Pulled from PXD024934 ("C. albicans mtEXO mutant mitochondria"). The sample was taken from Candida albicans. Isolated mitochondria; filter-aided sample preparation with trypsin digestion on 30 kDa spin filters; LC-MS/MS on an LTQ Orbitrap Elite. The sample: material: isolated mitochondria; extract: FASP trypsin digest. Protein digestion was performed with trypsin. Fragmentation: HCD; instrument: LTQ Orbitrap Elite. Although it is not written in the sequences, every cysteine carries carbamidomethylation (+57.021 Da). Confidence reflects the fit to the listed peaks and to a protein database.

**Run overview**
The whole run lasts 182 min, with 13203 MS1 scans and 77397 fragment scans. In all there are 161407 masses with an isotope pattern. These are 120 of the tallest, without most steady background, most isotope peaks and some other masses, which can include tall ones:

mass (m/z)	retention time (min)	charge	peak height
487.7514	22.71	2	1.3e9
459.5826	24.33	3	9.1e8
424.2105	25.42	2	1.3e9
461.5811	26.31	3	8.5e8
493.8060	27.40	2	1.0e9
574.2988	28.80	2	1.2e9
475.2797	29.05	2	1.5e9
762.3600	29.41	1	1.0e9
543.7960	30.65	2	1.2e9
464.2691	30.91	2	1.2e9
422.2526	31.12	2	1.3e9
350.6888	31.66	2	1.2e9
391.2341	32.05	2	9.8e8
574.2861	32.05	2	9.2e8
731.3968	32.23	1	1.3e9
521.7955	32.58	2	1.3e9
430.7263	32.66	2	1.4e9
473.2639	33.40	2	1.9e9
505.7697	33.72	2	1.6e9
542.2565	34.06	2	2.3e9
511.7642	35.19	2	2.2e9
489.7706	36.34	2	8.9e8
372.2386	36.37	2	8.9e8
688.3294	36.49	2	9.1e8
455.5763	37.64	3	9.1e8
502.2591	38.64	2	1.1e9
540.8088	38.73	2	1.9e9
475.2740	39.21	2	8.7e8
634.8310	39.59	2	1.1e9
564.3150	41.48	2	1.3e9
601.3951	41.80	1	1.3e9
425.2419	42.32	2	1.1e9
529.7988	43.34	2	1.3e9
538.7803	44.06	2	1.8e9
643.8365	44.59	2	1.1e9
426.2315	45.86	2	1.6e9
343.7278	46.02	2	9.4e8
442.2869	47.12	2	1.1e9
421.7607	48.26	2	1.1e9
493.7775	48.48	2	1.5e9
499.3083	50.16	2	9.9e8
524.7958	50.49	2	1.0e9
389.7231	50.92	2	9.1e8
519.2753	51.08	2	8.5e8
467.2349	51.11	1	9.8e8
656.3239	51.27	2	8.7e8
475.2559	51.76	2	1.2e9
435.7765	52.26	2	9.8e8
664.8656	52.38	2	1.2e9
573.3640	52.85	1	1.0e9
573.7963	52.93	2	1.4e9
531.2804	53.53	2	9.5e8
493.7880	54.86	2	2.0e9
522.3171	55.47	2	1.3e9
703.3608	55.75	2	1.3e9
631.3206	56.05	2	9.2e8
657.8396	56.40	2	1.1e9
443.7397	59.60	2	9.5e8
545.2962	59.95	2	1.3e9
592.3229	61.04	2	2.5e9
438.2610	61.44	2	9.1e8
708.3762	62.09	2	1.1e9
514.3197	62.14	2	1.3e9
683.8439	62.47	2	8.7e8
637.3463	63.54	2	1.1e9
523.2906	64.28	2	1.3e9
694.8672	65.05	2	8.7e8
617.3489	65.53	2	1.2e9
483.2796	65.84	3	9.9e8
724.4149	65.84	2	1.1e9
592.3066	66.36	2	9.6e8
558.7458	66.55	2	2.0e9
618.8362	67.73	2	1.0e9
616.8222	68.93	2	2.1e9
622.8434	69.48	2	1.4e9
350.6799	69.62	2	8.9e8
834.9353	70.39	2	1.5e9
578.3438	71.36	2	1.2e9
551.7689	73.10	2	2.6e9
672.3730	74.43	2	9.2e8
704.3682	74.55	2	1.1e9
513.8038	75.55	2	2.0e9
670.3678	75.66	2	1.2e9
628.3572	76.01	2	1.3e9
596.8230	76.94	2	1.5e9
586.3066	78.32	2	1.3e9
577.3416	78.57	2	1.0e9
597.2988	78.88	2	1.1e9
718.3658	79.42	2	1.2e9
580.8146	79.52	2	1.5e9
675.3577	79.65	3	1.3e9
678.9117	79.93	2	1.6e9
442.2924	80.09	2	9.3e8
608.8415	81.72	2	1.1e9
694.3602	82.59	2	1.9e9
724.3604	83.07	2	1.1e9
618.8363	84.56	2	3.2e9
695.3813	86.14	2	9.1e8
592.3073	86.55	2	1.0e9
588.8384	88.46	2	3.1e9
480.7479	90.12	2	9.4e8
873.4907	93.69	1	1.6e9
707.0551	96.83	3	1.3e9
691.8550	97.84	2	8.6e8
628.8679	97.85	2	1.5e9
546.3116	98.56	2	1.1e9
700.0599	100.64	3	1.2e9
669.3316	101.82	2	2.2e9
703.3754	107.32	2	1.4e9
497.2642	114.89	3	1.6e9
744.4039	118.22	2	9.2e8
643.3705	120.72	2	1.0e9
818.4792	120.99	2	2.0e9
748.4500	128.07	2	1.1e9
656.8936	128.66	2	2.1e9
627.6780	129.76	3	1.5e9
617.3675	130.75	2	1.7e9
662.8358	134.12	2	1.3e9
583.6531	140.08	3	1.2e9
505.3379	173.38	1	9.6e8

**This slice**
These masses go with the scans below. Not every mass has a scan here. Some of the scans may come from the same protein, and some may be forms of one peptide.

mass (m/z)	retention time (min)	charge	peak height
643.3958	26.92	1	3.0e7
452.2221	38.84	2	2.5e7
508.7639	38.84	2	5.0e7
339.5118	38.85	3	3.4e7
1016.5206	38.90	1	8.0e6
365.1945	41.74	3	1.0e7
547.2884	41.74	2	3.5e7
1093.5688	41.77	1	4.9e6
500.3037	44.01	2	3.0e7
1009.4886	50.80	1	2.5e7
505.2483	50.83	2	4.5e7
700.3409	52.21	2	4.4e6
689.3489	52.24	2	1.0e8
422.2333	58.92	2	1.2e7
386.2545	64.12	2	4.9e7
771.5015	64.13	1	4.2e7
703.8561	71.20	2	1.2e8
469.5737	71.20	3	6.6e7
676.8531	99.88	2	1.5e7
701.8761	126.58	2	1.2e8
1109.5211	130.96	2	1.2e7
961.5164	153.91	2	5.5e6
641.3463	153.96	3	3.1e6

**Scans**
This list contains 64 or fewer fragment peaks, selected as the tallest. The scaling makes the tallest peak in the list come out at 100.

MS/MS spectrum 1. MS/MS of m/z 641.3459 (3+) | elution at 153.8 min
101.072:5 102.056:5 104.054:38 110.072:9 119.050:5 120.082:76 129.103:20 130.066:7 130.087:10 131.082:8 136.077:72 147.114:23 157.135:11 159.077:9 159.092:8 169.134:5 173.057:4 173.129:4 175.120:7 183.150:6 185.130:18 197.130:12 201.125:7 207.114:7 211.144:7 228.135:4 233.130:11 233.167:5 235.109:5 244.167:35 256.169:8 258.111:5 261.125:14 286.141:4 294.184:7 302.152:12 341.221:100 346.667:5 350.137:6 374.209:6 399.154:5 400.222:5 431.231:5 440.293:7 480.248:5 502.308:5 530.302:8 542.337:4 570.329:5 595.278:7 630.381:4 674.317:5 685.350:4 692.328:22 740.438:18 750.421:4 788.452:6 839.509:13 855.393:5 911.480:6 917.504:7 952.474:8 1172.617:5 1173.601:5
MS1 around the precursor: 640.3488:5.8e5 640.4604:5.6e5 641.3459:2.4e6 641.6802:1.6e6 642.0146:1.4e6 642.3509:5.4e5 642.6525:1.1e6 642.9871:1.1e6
Peptide: VPLPYIGVMSDFYVPPK (0.99)
Source protein: Uncharacterized protein (CAALFM_C306050CA, A0A1D8PKI6)
Fragment ions: 341.221 = y3, 120.082 = F immonium, 136.077 = Y immonium, 104.054 = M immonium, 244.167 = y2, 147.114 = y1, 129.103 = y1-H2O, 740.438 = b7, 261.125 = int. PY, 839.509 = b8, 197.130 = b2, 233.130 = int. PY-CO, 130.087 = y1-NH3, 530.302 = int. PYIGV, 952.474 = y8, 294.184 = int. VPP, 440.293 = y4, 211.144 = int. PL, 183.150 = int. PL-CO, 374.209 = int. LPY, 350.137 = int. SDF, 169.134 = a2, 1172.617 = b11, 431.231 = int. PYIG, 570.329 = b5, 750.421 = y6, 542.337 = a5

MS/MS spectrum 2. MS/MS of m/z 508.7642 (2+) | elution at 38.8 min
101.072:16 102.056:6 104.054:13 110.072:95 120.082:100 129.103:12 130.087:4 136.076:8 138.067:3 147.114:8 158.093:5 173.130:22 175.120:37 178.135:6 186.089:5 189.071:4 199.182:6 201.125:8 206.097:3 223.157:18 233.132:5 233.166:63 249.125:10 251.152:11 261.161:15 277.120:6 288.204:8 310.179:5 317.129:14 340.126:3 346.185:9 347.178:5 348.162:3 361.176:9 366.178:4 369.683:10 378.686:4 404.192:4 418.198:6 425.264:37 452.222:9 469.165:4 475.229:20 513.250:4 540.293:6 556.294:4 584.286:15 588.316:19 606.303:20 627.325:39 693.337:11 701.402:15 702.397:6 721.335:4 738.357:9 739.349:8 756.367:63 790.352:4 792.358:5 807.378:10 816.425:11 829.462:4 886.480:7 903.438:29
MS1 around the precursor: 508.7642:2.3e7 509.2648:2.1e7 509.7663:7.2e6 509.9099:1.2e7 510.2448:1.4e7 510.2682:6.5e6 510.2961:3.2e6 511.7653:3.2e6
Peptide: LFESDHIR (0.99)
Source protein: Uncharacterized protein (CAALFM_C306050CA, A0A1D8PKI6)
Fragment ions: 120.082 = F immonium, 110.072 = H immonium, 233.166 = a2, 756.367 = y6, 627.325 = y5, 175.120 = y1, 425.264 = y3, 903.438 = y7, 223.157 = int. HI-CO, 261.161 = b2, 251.152 = int. HI, 249.125 = int. FE-CO, 369.683 = y6-H2O++, 452.222 = y7++, 738.357 = y6-H2O, 288.204 = y2, 540.293 = y4, 102.056 = E immonium, 277.120 = int. FE, 158.093 = y1-NH3, 378.686 = y6++, 366.178 = int. DHI, 340.126 = int. SDH

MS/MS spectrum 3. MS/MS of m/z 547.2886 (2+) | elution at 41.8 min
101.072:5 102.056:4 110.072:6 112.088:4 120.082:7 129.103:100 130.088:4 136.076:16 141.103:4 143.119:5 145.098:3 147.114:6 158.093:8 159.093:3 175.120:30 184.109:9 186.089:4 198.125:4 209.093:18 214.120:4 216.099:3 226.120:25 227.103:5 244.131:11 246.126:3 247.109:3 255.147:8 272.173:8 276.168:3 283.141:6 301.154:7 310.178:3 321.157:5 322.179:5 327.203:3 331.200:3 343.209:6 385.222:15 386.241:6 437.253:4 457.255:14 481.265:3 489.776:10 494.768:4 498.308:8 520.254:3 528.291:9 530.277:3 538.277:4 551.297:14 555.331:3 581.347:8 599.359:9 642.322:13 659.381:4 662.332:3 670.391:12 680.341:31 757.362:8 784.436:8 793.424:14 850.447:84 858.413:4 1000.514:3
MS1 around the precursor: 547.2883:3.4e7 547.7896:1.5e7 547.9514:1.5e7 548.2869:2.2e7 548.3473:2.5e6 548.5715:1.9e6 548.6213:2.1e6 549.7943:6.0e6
Peptide: DKGIENYVR (0.99)
Source protein: Uncharacterized protein (CAALFM_C306050CA, A0A1D8PKI6)
Fragment ions: 850.447 = y7, 680.341 = y5, 175.120 = y1, 226.120 = b2-H2O, 136.076 = Y immonium, 551.297 = y4, 793.424 = y6, 244.131 = b2, 489.776 = y8++, 158.093 = y1-NH3, 301.154 = b3, 283.141 = b3-H2O, 227.103 = b2-NH3, 437.253 = y3, 102.056 = E immonium, 112.088 = R-NH3 immonium, 481.265 = y8-NH3++, 662.332 = y5-H2O

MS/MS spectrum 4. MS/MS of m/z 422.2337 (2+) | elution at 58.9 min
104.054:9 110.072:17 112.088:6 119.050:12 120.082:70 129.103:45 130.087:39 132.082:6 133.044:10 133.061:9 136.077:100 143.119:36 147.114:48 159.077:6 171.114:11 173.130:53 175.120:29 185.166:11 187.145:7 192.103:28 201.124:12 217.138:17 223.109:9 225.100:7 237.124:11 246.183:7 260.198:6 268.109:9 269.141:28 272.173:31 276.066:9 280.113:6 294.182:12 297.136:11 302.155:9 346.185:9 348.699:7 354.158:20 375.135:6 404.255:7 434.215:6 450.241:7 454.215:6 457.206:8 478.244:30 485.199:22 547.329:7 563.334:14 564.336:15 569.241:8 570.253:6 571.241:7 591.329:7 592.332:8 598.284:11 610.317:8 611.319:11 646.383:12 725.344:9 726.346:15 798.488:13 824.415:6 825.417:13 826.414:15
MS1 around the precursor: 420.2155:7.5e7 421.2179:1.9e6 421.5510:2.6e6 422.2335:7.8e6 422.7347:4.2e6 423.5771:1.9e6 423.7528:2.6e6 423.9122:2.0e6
Peptide: not identified

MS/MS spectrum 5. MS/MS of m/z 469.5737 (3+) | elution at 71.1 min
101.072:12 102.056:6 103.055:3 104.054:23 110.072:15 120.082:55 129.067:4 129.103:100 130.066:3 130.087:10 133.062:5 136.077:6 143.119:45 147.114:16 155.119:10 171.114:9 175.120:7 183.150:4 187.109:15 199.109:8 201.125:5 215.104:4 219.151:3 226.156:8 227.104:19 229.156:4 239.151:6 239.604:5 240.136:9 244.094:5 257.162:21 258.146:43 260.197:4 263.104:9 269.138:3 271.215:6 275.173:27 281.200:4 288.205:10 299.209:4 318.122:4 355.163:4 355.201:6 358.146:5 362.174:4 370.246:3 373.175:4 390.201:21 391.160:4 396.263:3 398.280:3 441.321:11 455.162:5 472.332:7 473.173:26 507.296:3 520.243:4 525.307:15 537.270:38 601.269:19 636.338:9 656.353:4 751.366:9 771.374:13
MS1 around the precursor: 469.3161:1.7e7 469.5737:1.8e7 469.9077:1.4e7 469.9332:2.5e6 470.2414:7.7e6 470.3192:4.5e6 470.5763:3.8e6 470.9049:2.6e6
Peptide: GLKPEMDVFDQK (0.99)
Source protein: Uncharacterized protein (CAALFM_C306050CA, A0A1D8PKI6)
Fragment ions: 129.103 = y1-H2O, 120.082 = F immonium, 143.119 = a2, 258.146 = y2-NH3, 537.270 = y4, 275.173 = y2, 473.173 = int. PEMD, 104.054 = M immonium, 390.201 = y3, 257.162 = y2-H2O, 227.104 = int. PE, 147.114 = y1, 525.307 = b5, 187.109 = int. DV-CO, 771.374 = b7, 101.072 = Q immonium, 130.087 = y1-NH3, 171.114 = b2, 636.338 = y5, 751.366 = y6, 263.104 = int. FD, 199.109 = int. PE-CO, 226.156 = int. KP, 102.056 = E immonium, 355.201 = int. KPE, 271.215 = a3, 244.094 = int. DQ, 358.146 = int. PEM, 299.209 = b3, 656.353 = b6, 520.243 = y4-NH3, 215.104 = int. DV, 362.174 = int. DVF, 373.175 = y3-NH3, 281.200 = b3-H2O, 396.263 = b4, 507.296 = b5-H2O, 269.138 = y4++

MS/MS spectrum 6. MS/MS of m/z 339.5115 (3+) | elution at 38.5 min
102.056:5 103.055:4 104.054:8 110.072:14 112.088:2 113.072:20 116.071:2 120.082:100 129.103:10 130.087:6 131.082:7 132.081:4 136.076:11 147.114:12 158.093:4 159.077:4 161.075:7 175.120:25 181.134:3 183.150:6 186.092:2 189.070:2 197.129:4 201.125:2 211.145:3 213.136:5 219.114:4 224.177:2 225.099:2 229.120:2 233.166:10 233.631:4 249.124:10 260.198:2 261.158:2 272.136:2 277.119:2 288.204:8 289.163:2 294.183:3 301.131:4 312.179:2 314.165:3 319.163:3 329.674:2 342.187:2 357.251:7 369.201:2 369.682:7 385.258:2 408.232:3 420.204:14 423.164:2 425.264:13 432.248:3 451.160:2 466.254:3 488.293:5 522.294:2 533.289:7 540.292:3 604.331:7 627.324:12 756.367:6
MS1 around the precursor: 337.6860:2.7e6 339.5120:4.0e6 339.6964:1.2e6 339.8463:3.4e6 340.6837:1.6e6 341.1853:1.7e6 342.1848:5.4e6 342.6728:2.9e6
The same neutral mass as scan 2, in a different charge state and at about the same time. Recurring here: scan 2's b2, y1, y2, y3, y4, y5 and y6.
Peptide: LFESDHIR (0.99)
Source protein: Uncharacterized protein (CAALFM_C306050CA, A0A1D8PKI6)
Fragment ions: 120.082 = F immonium, 175.120 = y1, 110.072 = H immonium, 425.264 = y3, 627.324 = y5, 249.124 = int. FE-CO, 233.166 = a2, 288.204 = y2, 369.682 = y6-H2O++, 756.367 = y6, 102.056 = E immonium, 213.136 = y3++, 158.093 = y1-NH3, 314.165 = y5++, 540.292 = y4, 261.158 = b2, 277.119 = int. FE, 112.088 = R-NH3 immonium

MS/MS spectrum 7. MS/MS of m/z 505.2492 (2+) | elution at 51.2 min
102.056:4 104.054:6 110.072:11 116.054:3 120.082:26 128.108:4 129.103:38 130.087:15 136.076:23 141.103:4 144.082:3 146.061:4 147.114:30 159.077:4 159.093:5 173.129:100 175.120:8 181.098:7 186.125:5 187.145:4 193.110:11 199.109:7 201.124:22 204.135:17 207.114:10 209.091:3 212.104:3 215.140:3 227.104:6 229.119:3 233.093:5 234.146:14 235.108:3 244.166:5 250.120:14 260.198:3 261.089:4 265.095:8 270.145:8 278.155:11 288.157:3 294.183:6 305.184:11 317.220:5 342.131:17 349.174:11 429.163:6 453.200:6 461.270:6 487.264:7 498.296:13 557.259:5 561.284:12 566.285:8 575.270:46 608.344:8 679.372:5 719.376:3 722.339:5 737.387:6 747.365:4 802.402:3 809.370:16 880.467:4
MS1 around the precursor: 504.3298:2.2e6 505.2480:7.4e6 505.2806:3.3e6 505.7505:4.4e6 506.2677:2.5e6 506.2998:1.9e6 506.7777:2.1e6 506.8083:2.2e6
Peptide: SLSFPEDSK (0.99)
Source protein: Uncharacterized protein (CAALFM_C306050CA, A0A1D8PKI6)
Fragment ions: 173.129 = a2, 575.270 = y5, 129.103 = y1-H2O, 147.114 = y1, 120.082 = F immonium, 201.124 = b2, 342.131 = int. PED, 809.370 = y7, 130.087 = y1-NH3, 234.146 = y2, 349.174 = y3, 207.114 = int. SF-CO, 270.145 = b3-H2O, 199.109 = int. PE-CO, 227.104 = int. PE, 429.163 = int. PEDS, 722.339 = y6, 557.259 = y5-H2O, 102.056 = E immonium, 288.157 = b3, 209.091 = int. PE-H2O, 235.108 = int. SF

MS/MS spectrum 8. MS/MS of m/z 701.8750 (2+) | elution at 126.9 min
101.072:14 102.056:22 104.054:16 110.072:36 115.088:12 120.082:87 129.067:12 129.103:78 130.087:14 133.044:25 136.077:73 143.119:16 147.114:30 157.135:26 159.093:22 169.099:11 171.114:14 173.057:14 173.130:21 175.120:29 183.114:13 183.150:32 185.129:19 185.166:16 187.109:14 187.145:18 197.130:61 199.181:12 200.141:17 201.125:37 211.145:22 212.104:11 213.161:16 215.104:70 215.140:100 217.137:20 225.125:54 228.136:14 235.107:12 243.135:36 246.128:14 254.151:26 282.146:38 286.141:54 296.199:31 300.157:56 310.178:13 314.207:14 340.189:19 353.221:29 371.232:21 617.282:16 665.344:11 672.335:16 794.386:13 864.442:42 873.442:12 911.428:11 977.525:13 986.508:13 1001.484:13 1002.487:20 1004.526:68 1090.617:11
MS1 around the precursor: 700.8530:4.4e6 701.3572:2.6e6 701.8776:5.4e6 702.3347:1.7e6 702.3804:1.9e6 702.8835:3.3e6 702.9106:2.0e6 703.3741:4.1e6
Peptide: EIGVPLEFNAWK (0.99)
Source protein: Uncharacterized protein (CAALFM_C306050CA, A0A1D8PKI6)
Fragment ions: 215.140 = a2, 120.082 = F immonium, 129.103 = y1-H2O, 1004.526 = y8, 300.157 = b3, 225.125 = b2-H2O, 282.146 = b3-H2O, 243.135 = b2, 147.114 = y1, 254.151 = int. GVP, 102.056 = a1, 159.093 = W immonium, 340.189 = int. PLE, 672.335 = int. PLEFNA, 130.087 = y1-NH3, 986.508 = y8-H2O, 794.386 = y6, 665.344 = y5

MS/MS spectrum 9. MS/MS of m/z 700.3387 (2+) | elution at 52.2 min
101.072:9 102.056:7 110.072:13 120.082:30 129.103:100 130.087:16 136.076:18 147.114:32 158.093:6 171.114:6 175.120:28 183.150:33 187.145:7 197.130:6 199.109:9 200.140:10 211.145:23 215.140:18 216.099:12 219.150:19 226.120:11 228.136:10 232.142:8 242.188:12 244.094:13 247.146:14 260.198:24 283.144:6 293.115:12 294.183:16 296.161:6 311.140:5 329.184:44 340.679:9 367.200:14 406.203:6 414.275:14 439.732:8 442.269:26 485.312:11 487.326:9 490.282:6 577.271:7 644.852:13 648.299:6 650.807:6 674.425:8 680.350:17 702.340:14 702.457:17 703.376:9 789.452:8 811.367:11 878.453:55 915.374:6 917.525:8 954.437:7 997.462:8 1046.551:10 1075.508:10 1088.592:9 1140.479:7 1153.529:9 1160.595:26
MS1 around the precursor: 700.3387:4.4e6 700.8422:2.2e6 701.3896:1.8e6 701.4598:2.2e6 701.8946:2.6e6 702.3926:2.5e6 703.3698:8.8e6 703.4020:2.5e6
Peptide: VFAQACSEPQLK + a sodium ion in place of a proton (+21.982 Da) (site open) (0.90)
Source protein: Uncharacterized protein (CAALFM_C306050CA, A0A1D8PKI6)
Fragment ions: 129.103 = y1-H2O, 147.114 = y1, 120.082 = F immonium, 260.198 = y2, 219.150 = a2, 130.087 = y1-NH3, 247.146 = b2, 242.188 = y2-H2O, 485.312 = y4, 1153.529 = y10, 101.072 = Q immonium, 954.437 = y8, 1140.479 = b10, 577.271 = y10++, 915.374 = b8, 650.807 = y11++

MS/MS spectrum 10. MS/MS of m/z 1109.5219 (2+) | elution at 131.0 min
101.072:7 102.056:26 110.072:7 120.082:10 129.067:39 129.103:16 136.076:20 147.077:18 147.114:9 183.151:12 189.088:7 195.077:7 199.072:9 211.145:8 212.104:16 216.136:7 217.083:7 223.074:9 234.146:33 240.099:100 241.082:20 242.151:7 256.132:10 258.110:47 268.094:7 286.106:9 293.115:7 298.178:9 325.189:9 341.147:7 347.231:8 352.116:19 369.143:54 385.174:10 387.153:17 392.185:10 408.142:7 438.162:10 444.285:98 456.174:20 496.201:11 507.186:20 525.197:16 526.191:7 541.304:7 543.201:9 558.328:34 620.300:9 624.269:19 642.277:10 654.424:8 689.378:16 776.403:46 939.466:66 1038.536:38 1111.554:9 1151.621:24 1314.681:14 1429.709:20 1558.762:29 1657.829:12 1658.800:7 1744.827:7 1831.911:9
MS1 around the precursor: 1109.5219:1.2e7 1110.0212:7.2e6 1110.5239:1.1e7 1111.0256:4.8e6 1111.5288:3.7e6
Peptide: EQESSVEDYLVYSMNPISK (0.99)
Source protein: Uncharacterized protein (CAALFM_C306050CA, A0A1D8PKI6)
Fragment ions: 240.099 = b2-H2O, 444.285 = y4, 939.466 = y8, 369.143 = b3-H2O, 258.110 = b2, 776.403 = y7, 1038.536 = y9, 558.328 = y5, 234.146 = y2, 1558.762 = y13, 102.056 = a1, 1151.621 = y10, 456.174 = b4-H2O, 1429.709 = y12, 241.082 = b2-NH3, 136.076 = Y immonium, 387.153 = b3, 212.104 = int. NP, 129.103 = y1-H2O, 1314.681 = y11, 1657.829 = y14, 183.151 = int. PI-CO, 392.185 = int. DYL, 642.277 = b6-H2O, 199.072 = int. ES-H2O, 325.189 = int. NPI, 147.114 = y1, 298.178 = int. PIS, 211.145 = int. PI, 347.231 = y3, 408.142 = int. EDY, 189.088 = int. ES-CO, 217.083 = int. ES, 541.304 = y5-NH3, 216.136 = y2-H2O, 101.072 = Q immonium

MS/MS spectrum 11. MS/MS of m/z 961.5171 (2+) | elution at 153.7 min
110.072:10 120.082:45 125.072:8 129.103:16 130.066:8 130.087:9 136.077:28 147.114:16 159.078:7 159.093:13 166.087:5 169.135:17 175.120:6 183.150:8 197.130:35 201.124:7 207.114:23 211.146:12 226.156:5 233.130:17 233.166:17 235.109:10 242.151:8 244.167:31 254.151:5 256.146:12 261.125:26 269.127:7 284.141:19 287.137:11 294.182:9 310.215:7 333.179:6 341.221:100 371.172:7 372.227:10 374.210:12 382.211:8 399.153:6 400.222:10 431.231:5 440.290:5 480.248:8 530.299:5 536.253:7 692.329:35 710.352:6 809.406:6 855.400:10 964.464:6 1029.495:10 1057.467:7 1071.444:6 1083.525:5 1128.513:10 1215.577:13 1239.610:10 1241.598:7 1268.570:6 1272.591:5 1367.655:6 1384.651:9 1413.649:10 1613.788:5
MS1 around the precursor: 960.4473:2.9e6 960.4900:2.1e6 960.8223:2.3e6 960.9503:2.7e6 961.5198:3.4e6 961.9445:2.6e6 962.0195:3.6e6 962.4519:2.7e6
Same neutral mass as scan 1, in a different charge state and at about the same time. Shared peaks include that scan's b2, y1, y2, y3 and y4.
Peptide: VPLPYIGVMSDFYVPPK (0.99)
Source protein: Uncharacterized protein (CAALFM_C306050CA, A0A1D8PKI6)
Fragment ions: 341.221 = y3, 120.082 = F immonium, 197.130 = b2, 244.167 = y2, 136.077 = Y immonium, 169.135 = a2, 129.103 = y1-H2O, 147.114 = y1, 374.210 = int. LPY, 1239.610 = y11, 130.087 = y1-NH3, 294.182 = int. VPP, 310.215 = b3, 226.156 = y2-H2O, 530.299 = int. PYIGV, 1083.525 = y9, 440.290 = y4, 431.231 = int. PYIG
Probably mixed in: SFSDTGIWGYYAEIADK, 2+, precursor 961.95. Ions: 235.109 = b2, 333.179 = y3, 809.406 = y7, 1029.495 = y9, 1215.577 = y10

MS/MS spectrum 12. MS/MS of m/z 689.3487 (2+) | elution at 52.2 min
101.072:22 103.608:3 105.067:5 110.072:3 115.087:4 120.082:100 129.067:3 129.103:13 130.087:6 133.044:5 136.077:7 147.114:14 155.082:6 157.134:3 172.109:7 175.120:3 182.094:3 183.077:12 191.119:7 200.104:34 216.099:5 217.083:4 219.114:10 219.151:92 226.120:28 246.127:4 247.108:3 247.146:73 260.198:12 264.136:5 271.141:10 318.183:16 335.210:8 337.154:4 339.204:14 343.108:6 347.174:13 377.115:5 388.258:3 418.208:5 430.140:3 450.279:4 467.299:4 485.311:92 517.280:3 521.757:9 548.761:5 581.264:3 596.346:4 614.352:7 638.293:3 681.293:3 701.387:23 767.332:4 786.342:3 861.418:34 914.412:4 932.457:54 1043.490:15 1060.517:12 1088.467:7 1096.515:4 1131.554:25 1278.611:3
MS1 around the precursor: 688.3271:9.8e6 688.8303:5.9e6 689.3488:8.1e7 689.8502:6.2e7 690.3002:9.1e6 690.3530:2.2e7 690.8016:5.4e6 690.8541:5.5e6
Relative to scan 9, this peptide measures about 21.98 Da lighter. Recurring here: scan 9's b2, y1, y2 and y4. Moved by the same mass: scan 9's y8 to 932.457, y10 to 1131.554.
Peptide: VFAQACSEPQLK (0.99)
Source protein: Uncharacterized protein (CAALFM_C306050CA, A0A1D8PKI6)
Fragment ions: 120.082 = F immonium, 485.311 = y4, 219.151 = a2, 247.146 = b2, 932.457 = y8, 861.418 = y7, 200.104 = int. AQ, 226.120 = int. PQ, 1131.554 = y10, 701.387 = y6, 101.072 = Q immonium, 318.183 = b3, 1043.490 = y9-NH3, 339.204 = int. PQL, 147.114 = y1, 347.174 = int. FAQ, 129.103 = y1-H2O, 1060.517 = y9, 260.198 = y2, 219.114 = int. FA, 271.141 = int. AQA, 521.757 = y9-H2O++, 614.352 = y5, 172.109 = int. AQ-CO, 191.119 = int. FA-CO, 130.087 = y1-NH3, 377.115 = int. CSE, 133.044 = C(cam) immonium, 418.208 = int. FAQA, 596.346 = y5-H2O, 467.299 = y4-H2O, 217.083 = int. SE, 388.258 = y3, 517.280 = b5

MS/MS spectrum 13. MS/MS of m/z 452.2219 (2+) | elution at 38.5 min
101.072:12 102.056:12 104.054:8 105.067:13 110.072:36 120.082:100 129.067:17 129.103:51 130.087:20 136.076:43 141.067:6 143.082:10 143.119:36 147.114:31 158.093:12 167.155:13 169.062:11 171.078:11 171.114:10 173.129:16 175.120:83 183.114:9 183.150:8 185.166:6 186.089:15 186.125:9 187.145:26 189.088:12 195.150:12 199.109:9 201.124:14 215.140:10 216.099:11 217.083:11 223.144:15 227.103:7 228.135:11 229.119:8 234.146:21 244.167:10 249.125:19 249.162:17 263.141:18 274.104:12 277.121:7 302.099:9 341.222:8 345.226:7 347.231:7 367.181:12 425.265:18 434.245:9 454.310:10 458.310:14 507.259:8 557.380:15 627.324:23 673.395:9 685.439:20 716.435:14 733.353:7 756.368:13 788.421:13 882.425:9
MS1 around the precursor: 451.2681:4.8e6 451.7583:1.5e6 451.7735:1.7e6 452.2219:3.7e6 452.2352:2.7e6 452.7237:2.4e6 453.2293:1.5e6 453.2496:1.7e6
Against scan 6, the neutral mass is about 113.08 Da lighter. The two peak together, so the shorter may have broken off the longer in the ion source. Recurring here: scan 6's y1, y3, y5 and y6.
Peptide: FESDHIR (0.85)
Source protein: Uncharacterized protein (CAALFM_C306050CA, A0A1D8PKI6)
Fragment ions: 120.082 = F immonium, 175.120 = y1, 110.072 = H immonium, 627.324 = y5, 249.125 = a2, 425.265 = y3, 756.368 = y6, 102.056 = E immonium, 158.093 = y1-NH3, 277.121 = b2

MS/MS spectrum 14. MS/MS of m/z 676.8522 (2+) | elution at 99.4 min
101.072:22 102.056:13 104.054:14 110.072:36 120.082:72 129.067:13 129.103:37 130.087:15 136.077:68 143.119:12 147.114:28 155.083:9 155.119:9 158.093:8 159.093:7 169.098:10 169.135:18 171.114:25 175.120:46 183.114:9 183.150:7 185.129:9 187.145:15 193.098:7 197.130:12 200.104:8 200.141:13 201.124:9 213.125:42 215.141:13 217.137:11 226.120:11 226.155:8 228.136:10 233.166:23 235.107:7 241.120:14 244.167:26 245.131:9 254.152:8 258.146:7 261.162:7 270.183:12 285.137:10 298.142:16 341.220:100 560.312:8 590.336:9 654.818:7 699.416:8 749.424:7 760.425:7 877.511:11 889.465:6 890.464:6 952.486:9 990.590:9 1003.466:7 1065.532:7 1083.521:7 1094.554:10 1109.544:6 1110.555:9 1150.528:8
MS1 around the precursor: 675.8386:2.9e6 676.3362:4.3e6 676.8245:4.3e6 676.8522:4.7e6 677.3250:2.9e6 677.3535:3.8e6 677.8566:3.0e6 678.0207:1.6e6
Relative to scan 1, the neutral mass is about 569.33 Da lighter. Recurring here: scan 1's y1, y2, y3 and y8. Moved by the same mass: scan 1's b7 to 171.114 (b2 here), b8 to 270.183 (b3 here).
Peptide: IGVMSDFYVPPK (0.99)
Source protein: Uncharacterized protein (CAALFM_C306050CA, A0A1D8PKI6)
Fragment ions: 341.220 = y3, 120.082 = F immonium, 136.077 = Y immonium, 129.103 = y1-H2O, 147.114 = y1, 244.167 = y2, 171.114 = b2, 130.087 = y1-NH3, 104.054 = M immonium, 270.183 = b3, 143.119 = a2, 952.486 = y8, 226.155 = y2-H2O, 1083.521 = y9, 1109.544 = b10

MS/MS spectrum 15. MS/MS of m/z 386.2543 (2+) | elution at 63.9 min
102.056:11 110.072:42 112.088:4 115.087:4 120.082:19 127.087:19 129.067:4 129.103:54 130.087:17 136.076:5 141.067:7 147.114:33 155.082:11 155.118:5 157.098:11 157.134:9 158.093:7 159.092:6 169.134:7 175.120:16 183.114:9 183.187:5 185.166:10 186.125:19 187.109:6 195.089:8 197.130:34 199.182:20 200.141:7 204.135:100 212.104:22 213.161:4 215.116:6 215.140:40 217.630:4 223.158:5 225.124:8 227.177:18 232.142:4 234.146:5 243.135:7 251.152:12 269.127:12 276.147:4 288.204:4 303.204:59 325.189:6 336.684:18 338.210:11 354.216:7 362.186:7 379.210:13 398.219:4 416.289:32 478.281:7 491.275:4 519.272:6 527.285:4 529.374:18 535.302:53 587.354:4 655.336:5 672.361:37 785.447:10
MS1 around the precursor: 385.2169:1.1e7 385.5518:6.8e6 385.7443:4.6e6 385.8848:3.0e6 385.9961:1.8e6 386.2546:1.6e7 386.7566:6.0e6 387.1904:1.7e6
Peptide: ELLLVGK (0.99)
Source protein: Uncharacterized protein (CAALFM_C306050CA, A0A1D8PKI6)
Fragment ions: 204.135 = y2, 303.204 = y3, 129.103 = y1-H2O, 215.140 = a2, 147.114 = y1, 416.289 = y4, 186.125 = y2-H2O, 529.374 = y5, 130.087 = y1-NH3, 338.210 = b3-H2O, 102.056 = a1, 225.124 = b2-H2O, 243.135 = b2, 187.109 = y2-NH3

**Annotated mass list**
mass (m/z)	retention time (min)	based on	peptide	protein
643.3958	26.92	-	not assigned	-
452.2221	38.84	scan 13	FESDHIR	Uncharacterized protein (A0A1D8PKI6)
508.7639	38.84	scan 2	LFESDHIR	Uncharacterized protein (A0A1D8PKI6)
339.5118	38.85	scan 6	LFESDHIR	Uncharacterized protein (A0A1D8PKI6)
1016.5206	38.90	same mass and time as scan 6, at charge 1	LFESDHIR	Uncharacterized protein (A0A1D8PKI6)
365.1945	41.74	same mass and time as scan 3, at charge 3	DKGIENYVR	Uncharacterized protein (A0A1D8PKI6)
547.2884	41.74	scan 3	DKGIENYVR	Uncharacterized protein (A0A1D8PKI6)
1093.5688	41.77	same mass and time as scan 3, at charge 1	DKGIENYVR	Uncharacterized protein (A0A1D8PKI6)
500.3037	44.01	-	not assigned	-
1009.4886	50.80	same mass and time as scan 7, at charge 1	SLSFPEDSK	Uncharacterized protein (A0A1D8PKI6)
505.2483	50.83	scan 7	SLSFPEDSK	Uncharacterized protein (A0A1D8PKI6)
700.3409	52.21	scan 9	VFAQACSEPQLK with a sodium ion in place of a proton (+21.982 Da) (unlocalised)	Uncharacterized protein (A0A1D8PKI6)
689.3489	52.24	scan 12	VFAQACSEPQLK	Uncharacterized protein (A0A1D8PKI6)
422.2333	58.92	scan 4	not assigned	-
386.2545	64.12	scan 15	ELLLVGK	Uncharacterized protein (A0A1D8PKI6)
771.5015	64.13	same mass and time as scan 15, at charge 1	ELLLVGK	Uncharacterized protein (A0A1D8PKI6)
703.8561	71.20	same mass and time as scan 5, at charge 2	GLKPEMDVFDQK	Uncharacterized protein (A0A1D8PKI6)
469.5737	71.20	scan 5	GLKPEMDVFDQK	Uncharacterized protein (A0A1D8PKI6)
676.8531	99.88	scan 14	IGVMSDFYVPPK	Uncharacterized protein (A0A1D8PKI6)
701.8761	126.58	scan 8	EIGVPLEFNAWK	Uncharacterized protein (A0A1D8PKI6)
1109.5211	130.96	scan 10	EQESSVEDYLVYSMNPISK	Uncharacterized protein (A0A1D8PKI6)
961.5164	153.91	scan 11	VPLPYIGVMSDFYVPPK	Uncharacterized protein (A0A1D8PKI6)
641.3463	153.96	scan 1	VPLPYIGVMSDFYVPPK	Uncharacterized protein (A0A1D8PKI6)

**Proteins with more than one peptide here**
- Scans 1, 2, 3, 5, 6, 7, 8, 9, 10, 11, 12, 13, 14 and 15: 11 peptides of Uncharacterized protein (CAALFM_C306050CA, A0A1D8PKI6). These scans cover residues 54-70, 103-123, 127-138, 164-172 and 225-270 of its 291 residues.